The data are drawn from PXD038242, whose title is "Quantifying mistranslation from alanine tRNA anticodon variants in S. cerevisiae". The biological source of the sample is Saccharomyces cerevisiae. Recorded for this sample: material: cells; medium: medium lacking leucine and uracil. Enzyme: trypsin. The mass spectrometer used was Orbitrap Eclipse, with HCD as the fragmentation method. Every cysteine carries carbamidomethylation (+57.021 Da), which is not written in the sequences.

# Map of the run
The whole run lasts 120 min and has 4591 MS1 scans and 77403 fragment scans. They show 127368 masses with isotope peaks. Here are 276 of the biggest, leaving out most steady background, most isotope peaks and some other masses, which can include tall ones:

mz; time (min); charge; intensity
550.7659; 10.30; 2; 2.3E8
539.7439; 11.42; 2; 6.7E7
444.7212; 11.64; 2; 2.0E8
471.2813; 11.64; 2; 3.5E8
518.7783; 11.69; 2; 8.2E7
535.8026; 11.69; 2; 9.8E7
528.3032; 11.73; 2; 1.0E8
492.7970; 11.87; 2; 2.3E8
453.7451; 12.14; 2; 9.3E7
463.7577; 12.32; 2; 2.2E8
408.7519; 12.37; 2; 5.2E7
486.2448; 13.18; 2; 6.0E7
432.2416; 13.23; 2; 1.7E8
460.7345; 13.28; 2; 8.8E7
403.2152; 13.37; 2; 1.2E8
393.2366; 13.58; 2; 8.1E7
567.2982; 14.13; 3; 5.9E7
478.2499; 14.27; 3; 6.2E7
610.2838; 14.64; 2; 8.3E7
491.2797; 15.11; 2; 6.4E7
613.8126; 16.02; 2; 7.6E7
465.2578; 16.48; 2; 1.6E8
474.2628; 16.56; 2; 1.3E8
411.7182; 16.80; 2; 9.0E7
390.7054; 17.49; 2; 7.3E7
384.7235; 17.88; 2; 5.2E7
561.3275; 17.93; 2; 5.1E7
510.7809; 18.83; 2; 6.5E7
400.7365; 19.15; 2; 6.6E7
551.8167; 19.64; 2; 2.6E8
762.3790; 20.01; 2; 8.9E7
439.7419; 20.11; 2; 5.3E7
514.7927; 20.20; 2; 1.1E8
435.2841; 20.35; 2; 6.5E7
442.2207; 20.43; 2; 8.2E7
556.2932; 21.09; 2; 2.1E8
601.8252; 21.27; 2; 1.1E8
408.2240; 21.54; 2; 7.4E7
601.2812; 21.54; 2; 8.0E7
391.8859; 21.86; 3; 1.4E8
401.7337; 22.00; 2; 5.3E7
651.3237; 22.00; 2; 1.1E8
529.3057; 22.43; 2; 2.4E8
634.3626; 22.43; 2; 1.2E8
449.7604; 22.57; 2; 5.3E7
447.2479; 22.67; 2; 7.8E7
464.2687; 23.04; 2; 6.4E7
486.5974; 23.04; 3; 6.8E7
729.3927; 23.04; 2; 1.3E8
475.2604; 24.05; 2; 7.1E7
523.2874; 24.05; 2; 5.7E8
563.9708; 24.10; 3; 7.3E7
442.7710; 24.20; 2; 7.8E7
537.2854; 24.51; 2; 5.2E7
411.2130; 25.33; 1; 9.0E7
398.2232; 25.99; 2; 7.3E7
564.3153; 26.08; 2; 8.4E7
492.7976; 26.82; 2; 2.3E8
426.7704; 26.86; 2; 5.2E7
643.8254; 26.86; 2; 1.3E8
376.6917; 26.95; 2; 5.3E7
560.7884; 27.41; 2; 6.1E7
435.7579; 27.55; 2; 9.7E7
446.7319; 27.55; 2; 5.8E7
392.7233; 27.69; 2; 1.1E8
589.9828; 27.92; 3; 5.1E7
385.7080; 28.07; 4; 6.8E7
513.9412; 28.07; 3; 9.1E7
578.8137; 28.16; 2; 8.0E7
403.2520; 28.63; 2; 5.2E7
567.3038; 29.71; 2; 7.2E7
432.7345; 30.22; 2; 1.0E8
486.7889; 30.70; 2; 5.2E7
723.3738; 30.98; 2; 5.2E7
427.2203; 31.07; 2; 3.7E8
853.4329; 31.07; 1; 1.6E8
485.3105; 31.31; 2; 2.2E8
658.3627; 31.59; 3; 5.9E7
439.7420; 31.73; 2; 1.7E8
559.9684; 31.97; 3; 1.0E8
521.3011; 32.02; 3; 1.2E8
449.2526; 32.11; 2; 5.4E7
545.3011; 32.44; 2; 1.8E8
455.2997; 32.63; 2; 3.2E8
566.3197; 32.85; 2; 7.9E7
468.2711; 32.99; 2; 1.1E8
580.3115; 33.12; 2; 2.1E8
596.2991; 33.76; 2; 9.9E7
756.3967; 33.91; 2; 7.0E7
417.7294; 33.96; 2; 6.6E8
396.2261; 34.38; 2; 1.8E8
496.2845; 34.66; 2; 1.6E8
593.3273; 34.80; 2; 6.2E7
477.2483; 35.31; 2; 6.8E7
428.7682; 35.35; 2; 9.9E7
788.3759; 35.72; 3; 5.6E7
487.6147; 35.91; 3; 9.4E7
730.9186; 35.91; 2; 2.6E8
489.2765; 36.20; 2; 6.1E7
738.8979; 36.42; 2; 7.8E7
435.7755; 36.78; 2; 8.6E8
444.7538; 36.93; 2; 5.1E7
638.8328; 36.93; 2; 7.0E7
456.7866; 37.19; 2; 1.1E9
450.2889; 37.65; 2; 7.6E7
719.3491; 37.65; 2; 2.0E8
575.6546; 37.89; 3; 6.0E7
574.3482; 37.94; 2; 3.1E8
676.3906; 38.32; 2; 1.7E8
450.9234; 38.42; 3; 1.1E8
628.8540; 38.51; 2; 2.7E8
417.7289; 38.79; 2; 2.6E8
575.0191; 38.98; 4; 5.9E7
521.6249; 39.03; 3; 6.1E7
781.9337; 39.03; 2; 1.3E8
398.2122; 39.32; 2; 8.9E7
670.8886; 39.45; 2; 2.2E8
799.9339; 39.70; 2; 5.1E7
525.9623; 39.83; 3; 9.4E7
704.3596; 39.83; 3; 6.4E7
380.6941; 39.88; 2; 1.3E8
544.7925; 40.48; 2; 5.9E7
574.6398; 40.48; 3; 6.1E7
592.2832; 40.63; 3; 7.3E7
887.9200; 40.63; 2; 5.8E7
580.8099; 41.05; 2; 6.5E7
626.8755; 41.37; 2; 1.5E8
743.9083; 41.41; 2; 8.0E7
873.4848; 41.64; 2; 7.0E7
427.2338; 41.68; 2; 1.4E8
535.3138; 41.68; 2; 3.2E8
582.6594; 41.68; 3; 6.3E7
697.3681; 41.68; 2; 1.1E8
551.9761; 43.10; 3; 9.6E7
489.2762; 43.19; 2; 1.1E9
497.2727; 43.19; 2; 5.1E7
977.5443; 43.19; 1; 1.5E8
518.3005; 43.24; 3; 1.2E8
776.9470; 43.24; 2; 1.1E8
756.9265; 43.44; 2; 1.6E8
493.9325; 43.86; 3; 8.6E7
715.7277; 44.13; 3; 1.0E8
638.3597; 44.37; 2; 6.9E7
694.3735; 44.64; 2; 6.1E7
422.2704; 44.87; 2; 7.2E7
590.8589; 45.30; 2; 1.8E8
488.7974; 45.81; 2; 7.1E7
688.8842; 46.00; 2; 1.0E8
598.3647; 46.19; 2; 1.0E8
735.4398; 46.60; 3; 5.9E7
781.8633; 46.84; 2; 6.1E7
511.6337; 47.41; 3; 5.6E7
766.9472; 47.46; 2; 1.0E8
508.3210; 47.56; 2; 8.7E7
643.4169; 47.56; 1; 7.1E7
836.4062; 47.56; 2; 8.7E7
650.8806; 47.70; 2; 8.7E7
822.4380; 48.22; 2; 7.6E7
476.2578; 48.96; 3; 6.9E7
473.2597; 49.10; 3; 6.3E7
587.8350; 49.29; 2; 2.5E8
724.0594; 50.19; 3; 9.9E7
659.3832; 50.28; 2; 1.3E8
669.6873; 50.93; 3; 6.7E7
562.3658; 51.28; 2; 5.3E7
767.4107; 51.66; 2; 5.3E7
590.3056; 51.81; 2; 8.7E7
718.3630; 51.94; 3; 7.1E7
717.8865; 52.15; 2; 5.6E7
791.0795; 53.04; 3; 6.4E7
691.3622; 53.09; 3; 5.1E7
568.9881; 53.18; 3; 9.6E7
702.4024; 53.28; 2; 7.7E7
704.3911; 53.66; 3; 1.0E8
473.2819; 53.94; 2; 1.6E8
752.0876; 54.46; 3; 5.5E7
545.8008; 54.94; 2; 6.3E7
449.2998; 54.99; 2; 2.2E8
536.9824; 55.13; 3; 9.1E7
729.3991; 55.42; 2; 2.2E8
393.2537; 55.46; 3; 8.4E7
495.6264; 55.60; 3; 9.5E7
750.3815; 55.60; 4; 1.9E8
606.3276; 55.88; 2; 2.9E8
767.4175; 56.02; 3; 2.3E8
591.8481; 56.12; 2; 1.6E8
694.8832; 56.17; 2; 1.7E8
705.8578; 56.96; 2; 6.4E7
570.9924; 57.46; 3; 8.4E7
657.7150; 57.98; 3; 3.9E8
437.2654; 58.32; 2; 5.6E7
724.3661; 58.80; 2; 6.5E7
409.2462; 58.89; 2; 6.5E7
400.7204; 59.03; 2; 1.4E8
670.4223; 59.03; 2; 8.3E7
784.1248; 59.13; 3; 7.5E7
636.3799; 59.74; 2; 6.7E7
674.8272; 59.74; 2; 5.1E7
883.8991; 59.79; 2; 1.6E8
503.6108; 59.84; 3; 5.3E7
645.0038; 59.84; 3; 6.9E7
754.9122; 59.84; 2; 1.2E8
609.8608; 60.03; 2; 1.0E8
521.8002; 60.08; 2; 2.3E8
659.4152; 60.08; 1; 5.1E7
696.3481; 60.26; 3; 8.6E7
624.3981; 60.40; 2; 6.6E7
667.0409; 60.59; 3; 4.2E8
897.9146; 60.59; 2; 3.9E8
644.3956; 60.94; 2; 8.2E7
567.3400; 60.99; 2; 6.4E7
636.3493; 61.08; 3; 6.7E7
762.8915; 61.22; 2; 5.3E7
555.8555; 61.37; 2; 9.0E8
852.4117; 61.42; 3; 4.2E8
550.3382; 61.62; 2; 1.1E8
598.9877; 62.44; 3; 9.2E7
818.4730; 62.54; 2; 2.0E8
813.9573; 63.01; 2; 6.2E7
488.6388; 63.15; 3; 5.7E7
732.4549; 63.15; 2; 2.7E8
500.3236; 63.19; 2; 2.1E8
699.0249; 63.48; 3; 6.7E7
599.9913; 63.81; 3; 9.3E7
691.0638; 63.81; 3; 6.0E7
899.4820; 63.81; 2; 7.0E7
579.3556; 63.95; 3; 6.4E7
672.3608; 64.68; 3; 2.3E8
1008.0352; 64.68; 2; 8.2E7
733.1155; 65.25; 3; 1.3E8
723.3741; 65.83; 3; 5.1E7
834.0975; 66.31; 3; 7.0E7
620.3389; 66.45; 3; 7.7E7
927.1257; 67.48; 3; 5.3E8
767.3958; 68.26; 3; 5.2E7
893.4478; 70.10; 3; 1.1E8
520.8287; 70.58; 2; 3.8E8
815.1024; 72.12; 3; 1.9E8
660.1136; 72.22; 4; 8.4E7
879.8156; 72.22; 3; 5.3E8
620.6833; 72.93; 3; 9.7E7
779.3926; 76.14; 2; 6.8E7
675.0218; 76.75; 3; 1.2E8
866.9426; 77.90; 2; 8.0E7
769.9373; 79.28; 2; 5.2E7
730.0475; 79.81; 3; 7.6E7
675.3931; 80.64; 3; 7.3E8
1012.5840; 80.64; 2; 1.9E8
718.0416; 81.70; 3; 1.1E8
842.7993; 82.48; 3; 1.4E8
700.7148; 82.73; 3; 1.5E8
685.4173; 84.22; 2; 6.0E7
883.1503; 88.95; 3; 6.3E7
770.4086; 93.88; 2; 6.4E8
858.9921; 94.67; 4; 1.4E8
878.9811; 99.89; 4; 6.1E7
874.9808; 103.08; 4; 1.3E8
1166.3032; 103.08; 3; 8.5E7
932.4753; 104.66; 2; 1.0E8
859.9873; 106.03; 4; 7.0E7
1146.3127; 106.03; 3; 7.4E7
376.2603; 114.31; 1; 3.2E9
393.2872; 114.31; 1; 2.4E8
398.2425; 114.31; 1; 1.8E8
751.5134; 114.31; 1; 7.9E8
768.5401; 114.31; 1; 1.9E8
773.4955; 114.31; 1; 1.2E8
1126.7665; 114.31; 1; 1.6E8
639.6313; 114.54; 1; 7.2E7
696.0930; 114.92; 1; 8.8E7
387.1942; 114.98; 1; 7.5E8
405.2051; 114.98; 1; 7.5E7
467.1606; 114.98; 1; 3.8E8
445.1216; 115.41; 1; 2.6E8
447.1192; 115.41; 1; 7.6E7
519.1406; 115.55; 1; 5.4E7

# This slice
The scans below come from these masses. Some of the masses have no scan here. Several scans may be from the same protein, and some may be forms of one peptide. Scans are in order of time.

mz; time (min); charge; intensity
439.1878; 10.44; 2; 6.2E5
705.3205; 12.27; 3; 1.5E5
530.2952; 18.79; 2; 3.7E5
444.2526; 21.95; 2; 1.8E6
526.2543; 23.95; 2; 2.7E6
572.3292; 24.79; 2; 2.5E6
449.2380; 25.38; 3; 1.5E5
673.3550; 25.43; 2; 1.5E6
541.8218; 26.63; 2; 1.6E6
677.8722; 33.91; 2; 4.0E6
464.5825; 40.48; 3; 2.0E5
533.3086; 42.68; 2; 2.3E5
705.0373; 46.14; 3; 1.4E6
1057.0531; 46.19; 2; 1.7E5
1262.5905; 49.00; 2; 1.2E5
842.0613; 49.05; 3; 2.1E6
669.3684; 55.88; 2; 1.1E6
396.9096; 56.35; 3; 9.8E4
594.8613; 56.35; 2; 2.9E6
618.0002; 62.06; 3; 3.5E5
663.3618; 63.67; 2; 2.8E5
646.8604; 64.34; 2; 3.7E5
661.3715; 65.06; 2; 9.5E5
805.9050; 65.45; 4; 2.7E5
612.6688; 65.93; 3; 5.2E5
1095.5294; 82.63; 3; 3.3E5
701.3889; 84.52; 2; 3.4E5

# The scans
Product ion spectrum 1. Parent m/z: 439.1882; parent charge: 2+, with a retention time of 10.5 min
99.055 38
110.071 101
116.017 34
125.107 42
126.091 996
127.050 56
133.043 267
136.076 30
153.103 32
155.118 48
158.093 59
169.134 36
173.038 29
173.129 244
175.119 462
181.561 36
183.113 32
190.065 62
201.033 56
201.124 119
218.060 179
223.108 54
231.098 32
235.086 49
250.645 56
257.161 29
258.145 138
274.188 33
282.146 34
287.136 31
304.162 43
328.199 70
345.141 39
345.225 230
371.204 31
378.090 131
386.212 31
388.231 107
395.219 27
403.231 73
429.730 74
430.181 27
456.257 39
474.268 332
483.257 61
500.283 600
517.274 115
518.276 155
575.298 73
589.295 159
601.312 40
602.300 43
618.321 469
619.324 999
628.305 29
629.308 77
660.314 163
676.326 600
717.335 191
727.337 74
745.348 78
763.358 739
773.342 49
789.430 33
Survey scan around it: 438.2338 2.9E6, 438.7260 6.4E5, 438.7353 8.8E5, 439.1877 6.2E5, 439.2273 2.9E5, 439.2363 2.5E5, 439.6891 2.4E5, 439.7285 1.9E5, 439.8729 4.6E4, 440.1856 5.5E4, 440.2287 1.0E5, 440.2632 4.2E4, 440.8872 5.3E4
Fragment ions:
ion	m/z
a1	133.043
y1-NH3	158.093
y1	175.119
a2	190.065
b2	218.060
y4(2+)	250.645
y2-NH3	287.136
y2	304.162
b3	378.090
y3	403.231
precursor-H2O(2+)	430.181
y4-NH3	483.257
y4	500.283
y5	660.314
y6	717.335
Match: CGCPVER, probability 99%
Source protein: tRNA pseudouridine synthase 1 (PUS1, Q12211)

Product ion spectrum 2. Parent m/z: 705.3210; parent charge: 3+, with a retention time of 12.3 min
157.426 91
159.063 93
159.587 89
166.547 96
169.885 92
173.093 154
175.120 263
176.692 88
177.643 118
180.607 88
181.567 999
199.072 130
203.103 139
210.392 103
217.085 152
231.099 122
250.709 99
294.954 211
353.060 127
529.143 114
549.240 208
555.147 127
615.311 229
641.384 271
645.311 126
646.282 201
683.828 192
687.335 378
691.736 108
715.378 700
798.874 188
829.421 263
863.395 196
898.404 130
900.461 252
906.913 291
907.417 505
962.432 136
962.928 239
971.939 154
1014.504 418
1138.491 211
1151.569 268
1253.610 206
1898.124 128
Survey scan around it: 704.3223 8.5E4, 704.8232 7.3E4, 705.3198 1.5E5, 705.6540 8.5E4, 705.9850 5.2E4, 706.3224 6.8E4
Fragment ions:
ion	m/z
b2	173.093
y1	175.120
y12(2+)	683.828
y6	715.378
y14(2+)	798.874
y7	829.421
y15(2+)	863.395
y16-NH3(2+)	898.404
y8	900.461
y16(2+)	906.913
y16(2+) iso1	907.417
y17-H2O(2+)	962.432
y17-NH3(2+)	962.928
y9	1014.504
y10	1151.569
Match: ATESEETNTHNANPNETVR, probability 99%
Source protein: Vacuolar protein sorting-associated protein 3 (VPS3, P23643)

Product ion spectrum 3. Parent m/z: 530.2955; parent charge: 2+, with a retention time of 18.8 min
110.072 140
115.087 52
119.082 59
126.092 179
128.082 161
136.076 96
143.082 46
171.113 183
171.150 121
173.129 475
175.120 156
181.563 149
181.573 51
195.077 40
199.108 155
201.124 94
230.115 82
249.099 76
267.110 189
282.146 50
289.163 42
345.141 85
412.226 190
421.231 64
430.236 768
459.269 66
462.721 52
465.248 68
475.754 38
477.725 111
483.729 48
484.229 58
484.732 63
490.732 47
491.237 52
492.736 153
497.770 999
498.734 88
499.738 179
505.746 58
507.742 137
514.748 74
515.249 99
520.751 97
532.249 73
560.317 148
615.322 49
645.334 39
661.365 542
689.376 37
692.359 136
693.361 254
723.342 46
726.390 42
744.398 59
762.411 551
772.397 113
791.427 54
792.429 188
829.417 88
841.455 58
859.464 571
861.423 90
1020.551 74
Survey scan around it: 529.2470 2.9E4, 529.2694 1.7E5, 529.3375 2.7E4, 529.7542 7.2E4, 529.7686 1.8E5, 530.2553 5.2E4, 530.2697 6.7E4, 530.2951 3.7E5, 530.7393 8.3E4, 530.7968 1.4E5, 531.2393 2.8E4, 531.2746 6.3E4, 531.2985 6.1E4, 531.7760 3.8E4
Fragment ions:
ion	m/z
imm(K(ac)-NH3)	126.092
a2	173.129
y1	175.120
b2	201.124
y2	289.163
y7-H2O(2+)	421.231
y7(2+)	430.236
y3	459.269
y4	560.317
y5	661.365
y6-H2O	744.398
y6	762.411
y7-H2O	841.455
y7	859.464
Match: SLPTTTK[+42.0106]NR, probability 99%
Source protein: Protein MSS51, mitochondrial (MSS51, P32335)

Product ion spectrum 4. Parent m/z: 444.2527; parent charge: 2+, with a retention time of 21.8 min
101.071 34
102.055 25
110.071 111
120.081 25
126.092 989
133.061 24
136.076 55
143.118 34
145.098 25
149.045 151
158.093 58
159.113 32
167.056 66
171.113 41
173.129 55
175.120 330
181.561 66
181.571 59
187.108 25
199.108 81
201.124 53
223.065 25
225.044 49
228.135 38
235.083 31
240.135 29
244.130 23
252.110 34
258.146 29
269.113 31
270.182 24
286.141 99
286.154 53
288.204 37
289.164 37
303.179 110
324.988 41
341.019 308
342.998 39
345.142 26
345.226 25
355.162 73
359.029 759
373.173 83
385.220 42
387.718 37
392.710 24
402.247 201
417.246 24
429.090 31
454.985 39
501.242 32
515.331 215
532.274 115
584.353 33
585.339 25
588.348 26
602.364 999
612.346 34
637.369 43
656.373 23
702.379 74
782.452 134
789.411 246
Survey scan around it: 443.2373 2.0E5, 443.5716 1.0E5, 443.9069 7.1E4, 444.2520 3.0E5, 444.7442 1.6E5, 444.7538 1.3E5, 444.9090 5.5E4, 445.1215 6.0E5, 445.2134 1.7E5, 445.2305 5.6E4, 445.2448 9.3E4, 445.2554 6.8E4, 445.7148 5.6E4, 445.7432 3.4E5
Fragment ions:
ion	m/z
imm(Q)	101.071
imm(K(ac)-NH3)	126.092
imm(K(ac))	143.118
y1-NH3	158.093
y1	175.120
a2	258.146
b2-NH3	269.113
b2	286.141
y2-NH3	286.154
y2	303.179
b3-H2O	355.162
b3	373.173
y3-NH3	385.220
y3	402.247
y4	515.331
y5-H2O	584.353
y5-NH3	585.339
y5	602.364
Match: DK[+42.0106]SLVQR, probability 90%
Source protein: Pore membrane protein of 33 kDa (POM33, Q12164)

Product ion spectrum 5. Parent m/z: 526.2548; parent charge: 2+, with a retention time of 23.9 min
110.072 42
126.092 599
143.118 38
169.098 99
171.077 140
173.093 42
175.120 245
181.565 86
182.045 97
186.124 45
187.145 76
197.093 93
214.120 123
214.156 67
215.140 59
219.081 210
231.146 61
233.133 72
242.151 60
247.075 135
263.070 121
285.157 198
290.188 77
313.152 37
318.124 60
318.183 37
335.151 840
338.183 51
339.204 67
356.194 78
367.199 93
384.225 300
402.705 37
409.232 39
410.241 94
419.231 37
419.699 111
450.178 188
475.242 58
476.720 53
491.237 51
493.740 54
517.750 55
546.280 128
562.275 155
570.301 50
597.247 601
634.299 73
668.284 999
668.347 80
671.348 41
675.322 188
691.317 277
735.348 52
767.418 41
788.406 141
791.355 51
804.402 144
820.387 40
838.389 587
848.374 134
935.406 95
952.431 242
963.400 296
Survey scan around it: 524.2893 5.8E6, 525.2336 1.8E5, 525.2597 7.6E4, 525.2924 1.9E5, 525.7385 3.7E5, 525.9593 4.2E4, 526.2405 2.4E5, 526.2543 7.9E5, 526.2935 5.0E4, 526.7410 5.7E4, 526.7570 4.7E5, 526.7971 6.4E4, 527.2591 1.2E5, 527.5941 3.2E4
Fragment ions:
ion	m/z
imm(K(ac)-NH3)	126.092
imm(K(ac))	143.118
y1	175.120
a2	186.124
b2-NH3	197.093
b2	214.120
int. K[+42.0106]A-CO	214.156
int. K[+42.0106]A	242.151
int. NK[+42.0106]	285.157
y2-NH3	318.124
y2	335.151
int. NK[+42.0106]A	356.194
b3-NH3	367.199
b3	384.225
y6(2+)	419.699
y3	450.178
y7(2+)	476.720
y4	597.247
y5	668.284
y6-H2O	820.387
y6	838.389
y7-NH3	935.406
y7	952.431
Match: VNK[+42.0106]AFDCR, probability 99%
Source protein: tRNA pseudouridine synthase 1 (PUS1, Q12211)
Likely interfering peptide: DM[+15.9949]IEAHYR (2+, m/z 525.74): b2 263.070, y2 338.183, y3 475.242, y4 546.280, y5 675.322, y6 788.406

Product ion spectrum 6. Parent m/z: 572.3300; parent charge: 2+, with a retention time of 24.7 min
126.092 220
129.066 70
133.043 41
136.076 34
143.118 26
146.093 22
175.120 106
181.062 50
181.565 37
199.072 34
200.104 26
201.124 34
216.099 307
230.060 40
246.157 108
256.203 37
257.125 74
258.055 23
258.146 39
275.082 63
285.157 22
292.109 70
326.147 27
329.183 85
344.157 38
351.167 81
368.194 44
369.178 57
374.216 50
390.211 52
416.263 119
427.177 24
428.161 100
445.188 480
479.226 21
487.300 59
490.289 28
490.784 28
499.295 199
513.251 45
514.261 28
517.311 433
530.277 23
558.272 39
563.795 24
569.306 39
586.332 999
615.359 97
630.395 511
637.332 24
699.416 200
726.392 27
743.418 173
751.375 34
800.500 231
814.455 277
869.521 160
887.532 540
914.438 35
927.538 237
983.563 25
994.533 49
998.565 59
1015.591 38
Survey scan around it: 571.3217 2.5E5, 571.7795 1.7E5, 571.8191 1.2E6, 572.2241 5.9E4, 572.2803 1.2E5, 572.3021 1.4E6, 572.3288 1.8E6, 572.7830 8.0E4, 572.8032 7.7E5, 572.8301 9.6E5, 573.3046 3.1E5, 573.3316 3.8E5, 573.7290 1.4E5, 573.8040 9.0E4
Fragment ions:
ion	m/z
imm(K(ac)-NH3)	126.092
b2	129.066
imm(K(ac))	143.118
y1	175.120
y2	246.157
b3	257.125
b4-H2O	326.147
b4	344.157
y3	416.263
y4-H2O	499.295
b5	514.261
y4	517.311
y5	630.395
y6	800.500
y7-H2O	869.521
y7	887.532
y8-NH3	998.565
y8	1015.591
Match: GAQSK[+42.0106]LTK[+42.0106]AR, probability 90%
Source protein: tRNA pseudouridine synthase 1 (PUS1, Q12211)

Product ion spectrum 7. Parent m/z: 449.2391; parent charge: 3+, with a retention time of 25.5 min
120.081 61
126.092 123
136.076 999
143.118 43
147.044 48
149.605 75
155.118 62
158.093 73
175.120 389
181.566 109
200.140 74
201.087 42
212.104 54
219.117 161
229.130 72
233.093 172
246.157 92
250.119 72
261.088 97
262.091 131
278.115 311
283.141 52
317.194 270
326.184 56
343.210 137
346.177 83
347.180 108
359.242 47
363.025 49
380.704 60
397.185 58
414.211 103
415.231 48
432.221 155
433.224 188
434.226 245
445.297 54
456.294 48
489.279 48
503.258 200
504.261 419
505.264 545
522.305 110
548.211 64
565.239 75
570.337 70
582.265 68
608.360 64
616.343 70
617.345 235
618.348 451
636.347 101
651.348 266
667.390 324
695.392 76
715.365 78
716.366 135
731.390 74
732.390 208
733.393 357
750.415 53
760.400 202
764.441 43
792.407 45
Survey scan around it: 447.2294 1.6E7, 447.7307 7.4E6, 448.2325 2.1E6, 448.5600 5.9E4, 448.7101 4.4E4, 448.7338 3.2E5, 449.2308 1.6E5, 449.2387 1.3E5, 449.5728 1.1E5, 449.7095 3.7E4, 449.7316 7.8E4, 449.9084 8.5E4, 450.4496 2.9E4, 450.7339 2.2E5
Fragment ions:
ion	m/z
y1-NH3	158.093
y1	175.120
y2-NH3	229.130
y2	246.157
b3	283.141
y3-NH3	326.184
y3	343.210
b4	397.185
y4	456.294
b6-NH3	565.239
y5	570.337
b6	582.265
y6	667.390
y7	764.441
Match: PANNQGPPNLPAR, probability 99%
Source protein: Pore membrane protein of 33 kDa (POM33, Q12164)

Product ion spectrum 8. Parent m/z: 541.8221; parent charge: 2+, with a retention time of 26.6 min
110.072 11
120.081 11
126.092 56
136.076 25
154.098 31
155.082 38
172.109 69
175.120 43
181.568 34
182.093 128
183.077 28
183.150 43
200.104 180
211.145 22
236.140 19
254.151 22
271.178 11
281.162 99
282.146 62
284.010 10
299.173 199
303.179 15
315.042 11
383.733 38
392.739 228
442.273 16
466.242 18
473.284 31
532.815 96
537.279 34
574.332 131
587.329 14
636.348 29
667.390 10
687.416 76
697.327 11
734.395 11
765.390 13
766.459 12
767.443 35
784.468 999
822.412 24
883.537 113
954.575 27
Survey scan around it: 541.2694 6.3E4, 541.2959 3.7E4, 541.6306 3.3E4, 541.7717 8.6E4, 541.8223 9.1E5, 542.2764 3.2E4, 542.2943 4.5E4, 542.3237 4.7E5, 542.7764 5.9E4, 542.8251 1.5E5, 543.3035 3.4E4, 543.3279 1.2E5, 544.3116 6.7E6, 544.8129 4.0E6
Fragment ions:
ion	m/z
imm(K(ac)-NH3)	126.092
a2	172.109
y1	175.120
b2-H2O	182.093
b2-NH3	183.077
int. PL-CO	183.150
b2	200.104
int. PL	211.145
a3	271.178
b3-H2O	281.162
b3-NH3	282.146
b3	299.173
y2	303.179
y6-H2O(2+)	383.733
y6(2+)	392.739
y7(2+)	442.273
y3	473.284
precursor-H2O(2+)	532.815
y4	574.332
y5	687.416
y6-H2O	766.459
y6-NH3	767.443
y6	784.468
y7	883.537
y8	954.575
Match: QAVPLTK[+42.0106]QR, probability 99%
Source protein: Omega-amidase NIT3 (NIT3, P49954)

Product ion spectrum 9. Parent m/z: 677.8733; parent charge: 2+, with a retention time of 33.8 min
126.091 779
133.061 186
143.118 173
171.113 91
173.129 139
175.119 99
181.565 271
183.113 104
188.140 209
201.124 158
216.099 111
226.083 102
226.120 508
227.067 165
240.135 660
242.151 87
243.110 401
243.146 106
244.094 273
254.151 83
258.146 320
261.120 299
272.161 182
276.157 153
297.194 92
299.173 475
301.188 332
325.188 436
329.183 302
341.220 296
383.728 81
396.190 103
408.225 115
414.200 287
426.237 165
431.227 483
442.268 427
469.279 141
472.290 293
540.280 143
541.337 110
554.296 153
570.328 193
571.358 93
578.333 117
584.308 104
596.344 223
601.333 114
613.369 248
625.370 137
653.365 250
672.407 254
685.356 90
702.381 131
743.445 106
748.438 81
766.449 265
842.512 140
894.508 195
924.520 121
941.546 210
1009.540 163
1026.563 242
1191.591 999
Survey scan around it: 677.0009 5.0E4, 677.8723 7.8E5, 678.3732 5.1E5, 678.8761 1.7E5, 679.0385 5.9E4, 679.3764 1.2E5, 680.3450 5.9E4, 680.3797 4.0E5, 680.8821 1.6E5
Fragment ions:
ion	m/z
imm(K(ac)-NH3)	126.091
y1	133.061
imm(K(ac))	143.118
a2	173.129
b2-H2O	183.113
b2	201.124
int. SGA	216.099
int. GAP	226.120
b3-H2O	240.135
y2-H2O	243.110
y2-NH3	244.094
b3	258.146
y2	261.120
a4	301.188
int. PQV	325.188
b4	329.183
b5-H2O	408.225
y3-NH3	414.200
b5	426.237
y3	431.227
int. TK[+42.0106]K[+42.0106]	442.268
int. K[+42.0106]K[+42.0106]Q	469.279
int. VTK[+42.0106]K[+42.0106]	541.337
b6	554.296
int. TK[+42.0106]K[+42.0106]Q	570.328
y4-NH3	584.308
int. PQVTK[+42.0106]	596.344
y4	601.333
a7	625.370
b7	653.365
y5-NH3	685.356
y5	702.381
int. PQVTK[+42.0106]K[+42.0106]	766.449
b9	924.520
y8-NH3	1009.540
y8	1026.563
Match: LSGAPQVTK[+42.0106]K[+42.0106]QN, probability 90%
Source protein: Pore membrane protein of 33 kDa (POM33, Q12164)

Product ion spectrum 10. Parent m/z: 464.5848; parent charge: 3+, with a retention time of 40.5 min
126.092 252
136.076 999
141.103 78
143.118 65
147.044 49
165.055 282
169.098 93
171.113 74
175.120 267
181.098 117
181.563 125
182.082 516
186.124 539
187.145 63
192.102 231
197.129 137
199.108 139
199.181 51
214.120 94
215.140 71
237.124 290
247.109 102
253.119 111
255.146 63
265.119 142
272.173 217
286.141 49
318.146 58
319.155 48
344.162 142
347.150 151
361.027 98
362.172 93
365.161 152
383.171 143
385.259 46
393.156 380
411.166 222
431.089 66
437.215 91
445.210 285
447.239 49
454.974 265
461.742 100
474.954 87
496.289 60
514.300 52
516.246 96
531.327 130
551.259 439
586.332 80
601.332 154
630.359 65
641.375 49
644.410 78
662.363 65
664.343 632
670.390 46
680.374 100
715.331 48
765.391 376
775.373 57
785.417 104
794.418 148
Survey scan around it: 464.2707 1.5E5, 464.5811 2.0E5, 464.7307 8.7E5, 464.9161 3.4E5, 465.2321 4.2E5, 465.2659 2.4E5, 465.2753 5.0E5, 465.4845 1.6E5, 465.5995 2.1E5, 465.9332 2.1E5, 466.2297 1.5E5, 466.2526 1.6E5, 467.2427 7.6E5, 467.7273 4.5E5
Fragment ions:
ion	m/z
imm(K(ac)-NH3)	126.092
imm(K(ac))	143.118
y1	175.120
a2	215.140
y2-NH3	255.146
y2	272.173
y3	385.259
y7(2+)	461.742
y5	670.390
y6	785.417
Match: EINLHDDK[+42.0106]LPR, probability 75%
Source protein: Vacuolar protein sorting-associated protein 3 (VPS3, P23643), if the peptide is right

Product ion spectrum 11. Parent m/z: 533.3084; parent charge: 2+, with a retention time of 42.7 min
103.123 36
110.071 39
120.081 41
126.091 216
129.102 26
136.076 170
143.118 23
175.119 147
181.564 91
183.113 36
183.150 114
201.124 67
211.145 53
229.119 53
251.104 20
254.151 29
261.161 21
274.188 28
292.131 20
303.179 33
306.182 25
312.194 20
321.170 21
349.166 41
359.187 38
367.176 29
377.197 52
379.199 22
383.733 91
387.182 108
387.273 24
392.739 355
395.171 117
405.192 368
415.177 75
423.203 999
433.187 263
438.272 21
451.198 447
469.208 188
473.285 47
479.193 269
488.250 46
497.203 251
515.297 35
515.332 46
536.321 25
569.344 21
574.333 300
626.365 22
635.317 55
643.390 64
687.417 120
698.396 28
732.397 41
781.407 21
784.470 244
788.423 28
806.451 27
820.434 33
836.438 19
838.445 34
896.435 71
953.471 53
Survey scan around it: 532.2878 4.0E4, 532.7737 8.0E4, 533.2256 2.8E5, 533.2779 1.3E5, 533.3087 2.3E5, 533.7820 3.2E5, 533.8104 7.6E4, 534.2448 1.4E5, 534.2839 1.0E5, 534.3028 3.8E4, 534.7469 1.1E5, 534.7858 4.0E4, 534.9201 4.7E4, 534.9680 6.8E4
Compared with scan 8, this peptide measures about 17.03 Da lighter. The peaks in common include that scan's y1, y2, y3, y4, y5, y6 and y6(2+).
Fragment ions:
ion	m/z
imm(K(ac)-NH3)	126.091
imm(K(ac))	143.118
y1	175.119
a3	254.151
y2	303.179
int. PLT	312.194
b4	379.199
y6-H2O(2+)	383.733
y6(2+)	392.739
y3	473.285
y4	574.333
y5	687.417
y6	784.470
Match: [-17.0265]-QAVPLTK[+42.0106]QR, probability 99%
Source protein: Omega-amidase NIT3 (NIT3, P49954)

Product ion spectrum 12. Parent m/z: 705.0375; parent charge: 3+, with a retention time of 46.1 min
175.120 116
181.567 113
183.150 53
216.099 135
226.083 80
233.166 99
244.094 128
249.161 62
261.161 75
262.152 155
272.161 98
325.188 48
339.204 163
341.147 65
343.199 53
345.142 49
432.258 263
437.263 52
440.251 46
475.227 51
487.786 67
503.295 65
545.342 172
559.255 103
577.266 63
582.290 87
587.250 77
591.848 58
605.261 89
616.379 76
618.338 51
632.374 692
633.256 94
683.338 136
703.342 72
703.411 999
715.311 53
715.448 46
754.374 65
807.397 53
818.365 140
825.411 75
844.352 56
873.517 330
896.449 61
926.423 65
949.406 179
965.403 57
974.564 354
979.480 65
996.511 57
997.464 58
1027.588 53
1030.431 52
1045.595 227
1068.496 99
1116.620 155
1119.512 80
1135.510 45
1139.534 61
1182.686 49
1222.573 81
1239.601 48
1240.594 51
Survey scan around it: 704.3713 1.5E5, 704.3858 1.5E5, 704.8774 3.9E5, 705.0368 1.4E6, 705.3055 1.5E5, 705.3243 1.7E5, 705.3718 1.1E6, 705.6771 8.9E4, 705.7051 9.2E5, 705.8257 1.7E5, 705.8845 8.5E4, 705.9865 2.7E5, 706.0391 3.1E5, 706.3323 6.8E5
Fragment ions:
ion	m/z
y1	175.120
a2	216.099
b2-H2O	226.083
b2	244.094
y2	262.152
int. TK[+42.0106]	272.161
int. LQT-H2O	325.188
int. PLQ	339.204
b3	341.147
int. LQT	343.199
int. TQD	345.142
y3	432.258
y7(2+)	437.263
int. PLQT	440.251
y8(2+)	487.786
y4	545.342
b5	582.290
y5	632.374
b6	683.338
y6	703.411
y7	873.517
b8	926.423
y8	974.564
b9	997.464
y9-H2O	1027.588
y9	1045.595
b10	1068.496
b11	1139.534
b12-H2O	1222.573
b12	1240.594
Match: NEPLQTQDAAATK[+42.0106]ASIK[+42.0106]SR, probability 90%
Source protein: Pore membrane protein of 33 kDa (POM33, Q12164)

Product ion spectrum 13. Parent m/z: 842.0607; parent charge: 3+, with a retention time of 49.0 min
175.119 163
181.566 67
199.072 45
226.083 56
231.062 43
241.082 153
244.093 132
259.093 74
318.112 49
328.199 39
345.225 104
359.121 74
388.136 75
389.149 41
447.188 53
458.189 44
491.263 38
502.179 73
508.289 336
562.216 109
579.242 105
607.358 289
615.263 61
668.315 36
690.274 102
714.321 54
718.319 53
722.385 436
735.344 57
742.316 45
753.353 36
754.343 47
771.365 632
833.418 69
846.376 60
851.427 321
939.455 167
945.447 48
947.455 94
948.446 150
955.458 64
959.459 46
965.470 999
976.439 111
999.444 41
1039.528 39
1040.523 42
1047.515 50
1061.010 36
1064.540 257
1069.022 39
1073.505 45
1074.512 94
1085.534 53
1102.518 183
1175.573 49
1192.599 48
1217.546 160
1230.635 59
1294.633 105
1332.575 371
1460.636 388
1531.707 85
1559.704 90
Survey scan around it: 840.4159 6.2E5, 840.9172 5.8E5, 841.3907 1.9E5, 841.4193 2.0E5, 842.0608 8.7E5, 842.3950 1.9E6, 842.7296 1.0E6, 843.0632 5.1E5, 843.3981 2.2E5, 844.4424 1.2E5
Fragment ions:
ion	m/z
y1	175.119
int. EN-H2O	226.083
int. DD	231.062
b2-H2O	241.082
int. EN	244.093
b2	259.093
y2-NH3	328.199
y2	345.225
int. DDQ	359.121
b3	388.136
int. PAYD	447.188
int. DDQV	458.189
y3-NH3	491.263
b4	502.179
y3	508.289
int. PAYDD	562.216
y4	607.358
b5	615.263
int. PAYDDQ	690.274
y5	722.385
b6-H2O	753.353
b6-NH3	754.343
b6	771.365
y6-H2O	833.418
y6	851.427
b8	939.455
y7-H2O	947.455
y7-NH3	948.446
y15(2+)	955.458
y7	965.470
y8-NH3	1047.515
y8	1064.540
y17(2+)	1069.022
b9	1102.518
y9-NH3	1175.573
y9	1192.599
b10	1217.546
b11	1332.575
b12	1460.636
a13	1531.707
b13	1559.704
Match: [+42.0106]-SEENLRPAYDDQVNEDVYK[+42.0106]R, probability 99%
Source protein: tRNA pseudouridine synthase 1 (PUS1, Q12211)

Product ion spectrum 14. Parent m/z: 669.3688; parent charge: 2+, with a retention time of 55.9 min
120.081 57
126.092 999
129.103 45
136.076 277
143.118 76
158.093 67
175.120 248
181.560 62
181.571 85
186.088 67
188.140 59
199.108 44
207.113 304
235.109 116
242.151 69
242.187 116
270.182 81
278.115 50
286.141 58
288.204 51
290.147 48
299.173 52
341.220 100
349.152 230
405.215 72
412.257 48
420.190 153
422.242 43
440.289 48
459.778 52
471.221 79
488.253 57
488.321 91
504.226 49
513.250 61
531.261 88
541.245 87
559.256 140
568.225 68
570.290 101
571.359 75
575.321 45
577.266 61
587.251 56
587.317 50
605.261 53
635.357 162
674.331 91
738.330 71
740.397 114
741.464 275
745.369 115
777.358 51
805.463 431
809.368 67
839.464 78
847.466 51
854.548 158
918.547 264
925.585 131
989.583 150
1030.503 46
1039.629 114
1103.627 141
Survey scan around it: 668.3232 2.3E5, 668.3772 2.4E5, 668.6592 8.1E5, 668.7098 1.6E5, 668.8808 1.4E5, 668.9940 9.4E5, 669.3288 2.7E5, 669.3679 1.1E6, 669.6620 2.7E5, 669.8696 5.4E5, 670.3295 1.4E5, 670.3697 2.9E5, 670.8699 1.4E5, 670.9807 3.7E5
Fragment ions:
ion	m/z
imm(K(ac)-NH3)	126.092
imm(Y)	136.076
imm(K(ac))	143.118
y1-NH3	158.093
y1	175.120
a2	207.113
b2	235.109
y2	288.204
int. NAI	299.173
b3	349.152
b4	420.190
y7(2+)	459.778
y4	488.321
y5-CH4SO	571.359
y5	635.357
y6-CH4SO	741.464
y6	805.463
y7-CH4SO	854.548
y7	918.547
y8-CH4SO	925.585
y8	989.583
y9-CH4SO	1039.629
y9	1103.627
Match: AYNAIK[+42.0106]M[+15.9949]SLIR, probability 99%
Source protein: Pore membrane protein of 33 kDa (POM33, Q12164)

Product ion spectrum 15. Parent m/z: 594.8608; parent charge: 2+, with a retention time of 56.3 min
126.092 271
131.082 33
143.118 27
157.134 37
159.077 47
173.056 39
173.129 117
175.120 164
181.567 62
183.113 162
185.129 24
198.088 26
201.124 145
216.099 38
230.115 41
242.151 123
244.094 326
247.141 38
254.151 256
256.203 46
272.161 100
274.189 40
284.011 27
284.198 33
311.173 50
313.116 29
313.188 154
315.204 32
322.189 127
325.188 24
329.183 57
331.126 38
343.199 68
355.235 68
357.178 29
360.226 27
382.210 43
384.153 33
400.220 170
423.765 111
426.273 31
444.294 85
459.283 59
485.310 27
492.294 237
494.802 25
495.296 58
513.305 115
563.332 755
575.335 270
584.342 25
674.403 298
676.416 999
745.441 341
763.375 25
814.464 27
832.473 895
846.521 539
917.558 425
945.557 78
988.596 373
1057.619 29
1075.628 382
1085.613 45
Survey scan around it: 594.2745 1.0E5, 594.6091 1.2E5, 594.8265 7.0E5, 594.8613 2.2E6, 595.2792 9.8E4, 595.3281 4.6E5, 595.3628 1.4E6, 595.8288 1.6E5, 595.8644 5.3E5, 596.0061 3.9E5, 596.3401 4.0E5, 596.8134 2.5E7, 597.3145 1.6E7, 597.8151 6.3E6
Fragment ions:
ion	m/z
imm(K(ac)-NH3)	126.092
int. SA-CO	131.082
imm(K(ac))	143.118
int. LA-CO	157.134
int. SA	159.077
a2	173.129
y1	175.120
b2-H2O	183.113
int. LA	185.129
b2	201.124
int. SAA	230.115
int. AK[+42.0106]	242.151
b3-H2O	254.151
int. K[+42.0106]L-CO	256.203
b3	272.161
int. K[+42.0106]L	284.198
int. AAK[+42.0106]	313.188
a4	315.204
y2	322.189
b4-H2O	325.188
b4	343.199
int. AK[+42.0106]L	355.235
int. SAAK[+42.0106]	400.220
y6(2+)	423.765
int. AAK[+42.0106]L	426.273
y7(2+)	459.283
a5	485.310
y3	492.294
y8(2+)	494.802
b5-H2O	495.296
b5	513.305
y4	563.332
y5	676.416
y6	846.521
y7	917.558
y8	988.596
y9-H2O	1057.619
y9	1075.628
Match: ISAAK[+42.0106]LAK[+42.0106]FR, probability 90%
Source protein: tRNA pseudouridine synthase 1 (PUS1, Q12211)

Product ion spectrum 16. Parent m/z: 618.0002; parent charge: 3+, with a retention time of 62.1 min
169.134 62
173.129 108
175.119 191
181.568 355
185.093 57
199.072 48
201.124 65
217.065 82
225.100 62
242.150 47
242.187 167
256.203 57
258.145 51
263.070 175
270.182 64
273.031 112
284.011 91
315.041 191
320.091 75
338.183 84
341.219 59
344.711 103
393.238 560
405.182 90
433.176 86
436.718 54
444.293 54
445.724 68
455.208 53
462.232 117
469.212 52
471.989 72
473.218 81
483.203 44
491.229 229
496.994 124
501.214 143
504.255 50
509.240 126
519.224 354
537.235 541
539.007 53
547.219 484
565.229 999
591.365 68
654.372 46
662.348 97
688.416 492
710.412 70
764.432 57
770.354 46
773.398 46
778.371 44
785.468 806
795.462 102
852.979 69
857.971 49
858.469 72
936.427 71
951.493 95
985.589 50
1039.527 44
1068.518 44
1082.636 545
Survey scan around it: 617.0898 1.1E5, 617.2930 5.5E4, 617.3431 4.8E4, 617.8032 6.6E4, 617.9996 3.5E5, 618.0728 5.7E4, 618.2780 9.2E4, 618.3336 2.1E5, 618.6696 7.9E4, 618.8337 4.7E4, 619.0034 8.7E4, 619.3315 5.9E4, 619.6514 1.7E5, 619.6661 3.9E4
Fragment ions:
ion	m/z
y1	175.119
b2-CH4SO	199.072
b2	263.070
b3	320.091
int. ISH	338.183
y5(2+)	344.711
y6(2+)	393.238
a4	405.182
b4	433.176
y3	444.293
y4	591.365
y5	688.416
y12(2+)	710.412
b7	770.354
y6	785.468
y14(2+)	795.462
y15(2+)	852.979
b9-H2O	936.427
y8	985.589
y9	1082.636
Match: M[+15.9949]DGIISHPSIPPFVK[+42.0106]R, probability 99%
Source protein: Pore membrane protein of 33 kDa (POM33, Q12164)

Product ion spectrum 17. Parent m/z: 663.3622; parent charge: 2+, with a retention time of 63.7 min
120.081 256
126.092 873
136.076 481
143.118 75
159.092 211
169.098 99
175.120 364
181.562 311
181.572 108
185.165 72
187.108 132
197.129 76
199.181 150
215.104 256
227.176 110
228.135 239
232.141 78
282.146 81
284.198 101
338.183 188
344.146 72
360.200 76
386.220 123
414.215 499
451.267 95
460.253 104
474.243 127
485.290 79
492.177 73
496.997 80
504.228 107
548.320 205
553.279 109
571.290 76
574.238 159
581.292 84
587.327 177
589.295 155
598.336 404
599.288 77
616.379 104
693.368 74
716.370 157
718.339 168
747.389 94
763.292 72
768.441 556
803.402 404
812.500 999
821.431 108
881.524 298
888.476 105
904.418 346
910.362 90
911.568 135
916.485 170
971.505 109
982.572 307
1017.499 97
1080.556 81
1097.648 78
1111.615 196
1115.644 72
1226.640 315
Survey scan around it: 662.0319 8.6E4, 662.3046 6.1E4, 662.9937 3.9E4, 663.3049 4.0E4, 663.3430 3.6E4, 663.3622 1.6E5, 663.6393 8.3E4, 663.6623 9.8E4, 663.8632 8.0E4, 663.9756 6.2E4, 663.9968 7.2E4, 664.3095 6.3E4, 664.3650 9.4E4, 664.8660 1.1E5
Fragment ions:
ion	m/z
imm(F)	120.081
imm(K(ac)-NH3)	126.092
imm(Y)	136.076
imm(K(ac))	143.118
y1	175.120
a2	187.108
b2	215.104
y2	338.183
b3	344.146
y3	451.267
y4	598.336
y5	768.441
y6	881.524
b8-NH3	971.505
y7	982.572
y8	1111.615
y9	1226.640
Match: VDETLK[+42.0106]FIYR, probability 99%
Source protein: Protein MSS51, mitochondrial (MSS51, P32335)

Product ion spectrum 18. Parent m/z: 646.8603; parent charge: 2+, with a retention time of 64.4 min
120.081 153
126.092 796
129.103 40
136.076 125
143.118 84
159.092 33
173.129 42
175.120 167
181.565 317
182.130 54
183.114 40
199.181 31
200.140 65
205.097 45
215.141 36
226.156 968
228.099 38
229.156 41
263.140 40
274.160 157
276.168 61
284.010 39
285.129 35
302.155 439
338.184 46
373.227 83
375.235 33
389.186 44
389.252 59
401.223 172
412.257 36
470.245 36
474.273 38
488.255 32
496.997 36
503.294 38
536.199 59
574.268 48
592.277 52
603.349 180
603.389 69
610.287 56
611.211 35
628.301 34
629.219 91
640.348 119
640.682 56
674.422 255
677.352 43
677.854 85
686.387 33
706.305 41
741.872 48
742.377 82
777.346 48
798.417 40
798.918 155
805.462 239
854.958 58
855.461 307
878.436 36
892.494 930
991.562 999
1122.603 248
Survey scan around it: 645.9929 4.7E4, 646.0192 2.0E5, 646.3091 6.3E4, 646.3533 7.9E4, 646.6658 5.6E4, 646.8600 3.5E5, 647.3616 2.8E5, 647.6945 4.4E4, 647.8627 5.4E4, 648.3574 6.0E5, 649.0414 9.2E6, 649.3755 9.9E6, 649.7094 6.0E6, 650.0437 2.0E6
Fragment ions:
ion	m/z
imm(K(ac)-NH3)	126.092
a1	143.118
y1	175.120
int. TL	215.141
a2	274.160
y2	276.168
b2-NH3	285.129
b2	302.155
a3	373.227
int. VSMA	389.186
y3	389.252
b3	401.223
b4-H2O	470.245
b4	488.255
y5	603.389
y6	674.422
y7	805.462
y8	892.494
y9	991.562
y10	1122.603
Match: K[+42.0106]MVSMATLITR, probability 99%
Source protein: tRNA pseudouridine synthase 1 (PUS1, Q12211)

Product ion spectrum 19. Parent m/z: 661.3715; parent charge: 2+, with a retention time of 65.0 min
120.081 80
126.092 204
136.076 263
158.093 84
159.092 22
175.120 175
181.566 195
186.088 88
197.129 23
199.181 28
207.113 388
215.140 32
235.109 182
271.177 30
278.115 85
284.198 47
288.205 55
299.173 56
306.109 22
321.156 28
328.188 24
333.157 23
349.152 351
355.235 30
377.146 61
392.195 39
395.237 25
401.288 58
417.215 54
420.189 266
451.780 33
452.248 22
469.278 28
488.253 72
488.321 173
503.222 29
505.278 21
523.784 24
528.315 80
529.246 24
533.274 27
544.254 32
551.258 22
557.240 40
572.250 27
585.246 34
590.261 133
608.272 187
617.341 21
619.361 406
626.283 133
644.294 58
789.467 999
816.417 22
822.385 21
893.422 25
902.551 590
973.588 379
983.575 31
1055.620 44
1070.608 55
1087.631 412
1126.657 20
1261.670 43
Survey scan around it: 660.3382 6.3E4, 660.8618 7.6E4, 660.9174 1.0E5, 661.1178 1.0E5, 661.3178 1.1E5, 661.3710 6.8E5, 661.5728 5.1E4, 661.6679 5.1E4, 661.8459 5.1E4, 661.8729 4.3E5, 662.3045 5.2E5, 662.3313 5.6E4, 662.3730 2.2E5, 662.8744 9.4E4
Against scan 14, this peptide measures about 15.99 Da lighter. Recurring here: that scan's b2, b3, b4, y1, y2 and y4. Shifted by that mass, divided by the ion's charge: that scan's y5 to 619.361, y6 to 789.467, y7 to 902.551, y7(2+) to 451.780, y8 to 973.588.
Fragment ions:
ion	m/z
imm(K(ac)-NH3)	126.092
imm(Y)	136.076
y1-NH3	158.093
y1	175.120
int. NA	186.088
a2	207.113
b2	235.109
y2-NH3	271.177
int. YN	278.115
int. IK[+42.0106]	284.198
y2	288.205
int. NAI	299.173
a3	321.156
b3	349.152
int. AIK[+42.0106]	355.235
a4	392.195
y6(2+)	395.237
y3	401.288
b4	420.189
y7(2+)	451.780
int. NAIK[+42.0106]	469.278
y4	488.321
a5	505.278
b5	533.274
y10-NH3(2+)	617.341
y5	619.361
y6	789.467
b7-H2O	816.417
y7	902.551
y8	973.588
y9-NH3	1070.608
y9	1087.631
Match: AYNAIK[+42.0106]MSLIR, probability 99%
Source protein: Pore membrane protein of 33 kDa (POM33, Q12164)

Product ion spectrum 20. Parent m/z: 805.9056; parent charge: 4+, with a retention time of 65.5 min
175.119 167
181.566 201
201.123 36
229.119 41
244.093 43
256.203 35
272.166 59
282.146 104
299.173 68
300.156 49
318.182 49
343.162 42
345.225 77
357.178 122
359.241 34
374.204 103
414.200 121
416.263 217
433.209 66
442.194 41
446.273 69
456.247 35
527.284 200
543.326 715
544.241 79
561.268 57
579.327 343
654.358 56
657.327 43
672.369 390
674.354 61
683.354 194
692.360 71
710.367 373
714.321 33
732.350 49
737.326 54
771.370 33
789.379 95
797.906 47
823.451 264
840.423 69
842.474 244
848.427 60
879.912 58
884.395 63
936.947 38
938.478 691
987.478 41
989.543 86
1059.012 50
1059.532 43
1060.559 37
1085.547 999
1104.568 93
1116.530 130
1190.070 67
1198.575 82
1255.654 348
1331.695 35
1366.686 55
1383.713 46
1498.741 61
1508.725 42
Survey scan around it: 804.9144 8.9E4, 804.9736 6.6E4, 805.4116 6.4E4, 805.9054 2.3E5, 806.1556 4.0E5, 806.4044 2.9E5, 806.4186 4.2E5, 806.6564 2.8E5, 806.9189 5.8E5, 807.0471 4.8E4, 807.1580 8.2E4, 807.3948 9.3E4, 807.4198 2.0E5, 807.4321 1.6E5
Fragment ions:
ion	m/z
y1	175.119
y5(2+)	272.166
int. GK[+42.0106]D	343.162
y3	359.241
int. K[+42.0106]DF	433.209
y4	446.273
int. LGK[+42.0106]D	456.247
y5	543.326
y6-H2O	654.358
y6	672.369
y7	842.474
b16-H2O(2+)	879.912
y8	989.543
b19(2+)	1059.012
y9	1104.568
b20(2+)	1116.530
b21(2+)	1190.070
y11	1331.695
Match: ASTSQYLGAHNFHNFTLGK[+42.0106]DFK[+42.0106]EPSAIR, probability 40%
Source protein: tRNA pseudouridine synthase 1 (PUS1, Q12211), if the peptide is right

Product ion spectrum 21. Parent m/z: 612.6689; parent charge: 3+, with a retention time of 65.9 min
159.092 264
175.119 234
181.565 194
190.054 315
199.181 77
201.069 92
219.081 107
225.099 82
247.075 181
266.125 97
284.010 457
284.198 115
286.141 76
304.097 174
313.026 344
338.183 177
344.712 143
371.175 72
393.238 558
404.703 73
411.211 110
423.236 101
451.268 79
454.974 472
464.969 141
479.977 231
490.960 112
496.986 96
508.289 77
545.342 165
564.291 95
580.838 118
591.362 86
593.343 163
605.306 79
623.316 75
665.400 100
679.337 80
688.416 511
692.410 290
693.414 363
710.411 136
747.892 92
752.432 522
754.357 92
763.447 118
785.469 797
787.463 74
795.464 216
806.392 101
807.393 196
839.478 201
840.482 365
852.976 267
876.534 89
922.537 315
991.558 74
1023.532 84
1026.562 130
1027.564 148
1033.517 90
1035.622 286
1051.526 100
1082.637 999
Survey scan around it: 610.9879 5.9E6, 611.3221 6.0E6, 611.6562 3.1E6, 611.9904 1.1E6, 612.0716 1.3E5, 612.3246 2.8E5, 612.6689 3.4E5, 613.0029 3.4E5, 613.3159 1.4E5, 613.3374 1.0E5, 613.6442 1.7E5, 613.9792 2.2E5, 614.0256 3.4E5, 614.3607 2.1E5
Against scan 16, this peptide measures about 15.99 Da lighter. Recurring here: that scan's y5, y5(2+), y6, y6(2+), y9, y12(2+), y14(2+) and y15(2+). Moved by the same mass: that scan's b2 to 247.075, b3 to 304.097, b7 to 754.357.
Fragment ions:
ion	m/z
y1	175.119
a2	219.081
b2	247.075
int. GII	284.198
int. DGI	286.141
b3	304.097
int. ISH	338.183
y5(2+)	344.712
y6(2+)	393.238
int. IISH	451.268
y4	591.362
b12(2+)	623.316
y5	688.416
y12(2+)	710.411
b7	754.357
y6	785.469
y14(2+)	795.464
y15(2+)	852.976
a10	1023.532
b10-H2O	1033.517
b10	1051.526
y9	1082.637
Match: MDGIISHPSIPPFVK[+42.0106]R, probability 99%
Source protein: Pore membrane protein of 33 kDa (POM33, Q12164)

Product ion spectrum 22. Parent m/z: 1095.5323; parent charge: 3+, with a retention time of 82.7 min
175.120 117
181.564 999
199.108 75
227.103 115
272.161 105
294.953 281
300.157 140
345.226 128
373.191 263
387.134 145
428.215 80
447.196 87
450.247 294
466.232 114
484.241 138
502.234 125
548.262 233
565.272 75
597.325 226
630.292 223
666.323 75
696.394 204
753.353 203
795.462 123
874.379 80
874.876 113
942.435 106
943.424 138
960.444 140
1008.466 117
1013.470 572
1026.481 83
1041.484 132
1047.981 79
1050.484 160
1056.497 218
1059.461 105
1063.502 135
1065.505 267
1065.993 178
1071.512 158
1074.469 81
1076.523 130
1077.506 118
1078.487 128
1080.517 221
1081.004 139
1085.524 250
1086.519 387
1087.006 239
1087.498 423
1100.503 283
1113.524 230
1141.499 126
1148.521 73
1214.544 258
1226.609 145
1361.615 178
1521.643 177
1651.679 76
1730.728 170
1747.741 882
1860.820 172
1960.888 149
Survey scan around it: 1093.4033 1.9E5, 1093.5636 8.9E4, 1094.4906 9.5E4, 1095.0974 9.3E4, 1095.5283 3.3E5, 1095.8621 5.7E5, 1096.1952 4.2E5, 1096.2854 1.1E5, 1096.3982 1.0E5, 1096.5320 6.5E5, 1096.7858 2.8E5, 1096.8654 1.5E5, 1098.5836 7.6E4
Fragment ions:
ion	m/z
y1	175.120
int. PE-CO	199.108
int. PE	227.103
int. TK[+42.0106]	272.161
int. K[+42.0106]E	300.157
b3	373.191
int. PEC	387.134
int. K[+42.0106]EQ	428.215
y3	450.247
int. PDTK[+42.0106]	484.241
b4	502.234
b9-H2O(2+)	548.262
y4	565.272
int. PDTK[+42.0106]L	597.325
b5	630.292
y5	666.323
int. PDTK[+42.0106]LV	696.394
y6	753.353
y14(2+)	874.379
y14(2+) iso1	874.876
b8	943.424
y8	1013.470
a9	1085.524
y18(2+)	1086.519
y9	1100.503
b9	1113.524
y10	1214.544
b10	1226.609
y11	1361.615
y12	1521.643
y14-NH3	1730.728
y14	1747.741
y15	1860.820
Match: AMK[+42.0106]EQPDTK[+42.0106]LVVLPECFNSPYSTDQFR, probability 90%
Source protein: Omega-amidase NIT3 (NIT3, P49954)

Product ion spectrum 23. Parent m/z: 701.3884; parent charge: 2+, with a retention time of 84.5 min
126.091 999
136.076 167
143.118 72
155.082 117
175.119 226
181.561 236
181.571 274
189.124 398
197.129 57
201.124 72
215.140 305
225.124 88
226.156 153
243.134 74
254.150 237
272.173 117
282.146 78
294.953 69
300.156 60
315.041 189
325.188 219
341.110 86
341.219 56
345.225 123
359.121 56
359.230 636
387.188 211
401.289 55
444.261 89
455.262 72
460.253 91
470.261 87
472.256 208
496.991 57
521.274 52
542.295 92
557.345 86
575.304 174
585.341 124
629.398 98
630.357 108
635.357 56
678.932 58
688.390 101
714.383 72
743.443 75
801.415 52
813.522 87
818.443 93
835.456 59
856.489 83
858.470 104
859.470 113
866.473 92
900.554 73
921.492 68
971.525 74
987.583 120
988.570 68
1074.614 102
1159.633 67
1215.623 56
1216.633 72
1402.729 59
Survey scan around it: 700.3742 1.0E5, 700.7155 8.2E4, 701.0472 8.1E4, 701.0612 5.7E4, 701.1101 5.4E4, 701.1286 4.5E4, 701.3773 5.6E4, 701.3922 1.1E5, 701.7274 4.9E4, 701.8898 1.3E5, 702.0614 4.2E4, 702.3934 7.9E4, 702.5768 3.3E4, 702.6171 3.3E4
Fragment ions: none made
Match: unidentified

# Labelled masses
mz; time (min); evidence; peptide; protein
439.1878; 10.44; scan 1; CGCPVER; PUS1
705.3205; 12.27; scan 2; ATESEETNTHNANPNETVR; VPS3
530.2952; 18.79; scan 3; SLPTTTK[+42.0106]NR; MSS51
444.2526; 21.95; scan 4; DK[+42.0106]SLVQR; POM33
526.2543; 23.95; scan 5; VNK[+42.0106]AFDCR; PUS1
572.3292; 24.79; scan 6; GAQSK[+42.0106]LTK[+42.0106]AR; PUS1
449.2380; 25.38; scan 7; PANNQGPPNLPAR; POM33
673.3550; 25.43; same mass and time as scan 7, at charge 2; PANNQGPPNLPAR; POM33
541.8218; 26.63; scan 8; QAVPLTK[+42.0106]QR; NIT3
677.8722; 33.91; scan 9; LSGAPQVTK[+42.0106]K[+42.0106]QN; POM33
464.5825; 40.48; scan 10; EINLHDDK[+42.0106]LPR (uncertain); VPS3, if the peptide is right
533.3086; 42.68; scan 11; [-17.0265]-QAVPLTK[+42.0106]QR; NIT3
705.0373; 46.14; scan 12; NEPLQTQDAAATK[+42.0106]ASIK[+42.0106]SR; POM33
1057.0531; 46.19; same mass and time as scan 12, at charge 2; NEPLQTQDAAATK[+42.0106]ASIK[+42.0106]SR; POM33
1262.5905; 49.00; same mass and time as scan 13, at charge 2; [+42.0106]-SEENLRPAYDDQVNEDVYK[+42.0106]R; PUS1
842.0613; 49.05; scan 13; [+42.0106]-SEENLRPAYDDQVNEDVYK[+42.0106]R; PUS1
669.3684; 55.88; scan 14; AYNAIK[+42.0106]M[+15.9949]SLIR; POM33
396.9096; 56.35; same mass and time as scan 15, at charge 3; ISAAK[+42.0106]LAK[+42.0106]FR; PUS1
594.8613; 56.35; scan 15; ISAAK[+42.0106]LAK[+42.0106]FR; PUS1
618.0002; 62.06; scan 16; M[+15.9949]DGIISHPSIPPFVK[+42.0106]R; POM33
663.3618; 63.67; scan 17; VDETLK[+42.0106]FIYR; MSS51
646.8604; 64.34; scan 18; K[+42.0106]MVSMATLITR; PUS1
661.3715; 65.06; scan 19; AYNAIK[+42.0106]MSLIR; POM33
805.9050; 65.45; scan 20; ASTSQYLGAHNFHNFTLGK[+42.0106]DFK[+42.0106]EPSAIR (only a guess); PUS1, if the peptide is right
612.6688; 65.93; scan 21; MDGIISHPSIPPFVK[+42.0106]R; POM33
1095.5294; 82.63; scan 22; AMK[+42.0106]EQPDTK[+42.0106]LVVLPECFNSPYSTDQFR; NIT3
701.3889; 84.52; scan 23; no label; -

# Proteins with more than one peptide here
- Scans 1, 5, 6, 13, 15 and 18: 6 peptides of tRNA pseudouridine synthase 1 (PUS1, Q12211). These scans cover residues 2-31, 175-182, 289-298 and 363-380 of its 544 residues. Scan 20 may belong here too.
- Scans 3 and 17: 2 peptides of Protein MSS51, mitochondrial (MSS51, P32335). These scans cover residues 232-240 and 301-310 of its 436 residues.
- Scans 4, 7, 9, 12, 14, 16, 19 and 21: 6 peptides of Pore membrane protein of 33 kDa (POM33, Q12164). These scans cover residues 5-24, 82-100, 236-262 and 268-279 of its 279 residues.
- Scans 8, 11 and 22: 2 peptides of Omega-amidase NIT3 (NIT3, P49954). These scans cover residues 39-65 and 272-280 of its 291 residues.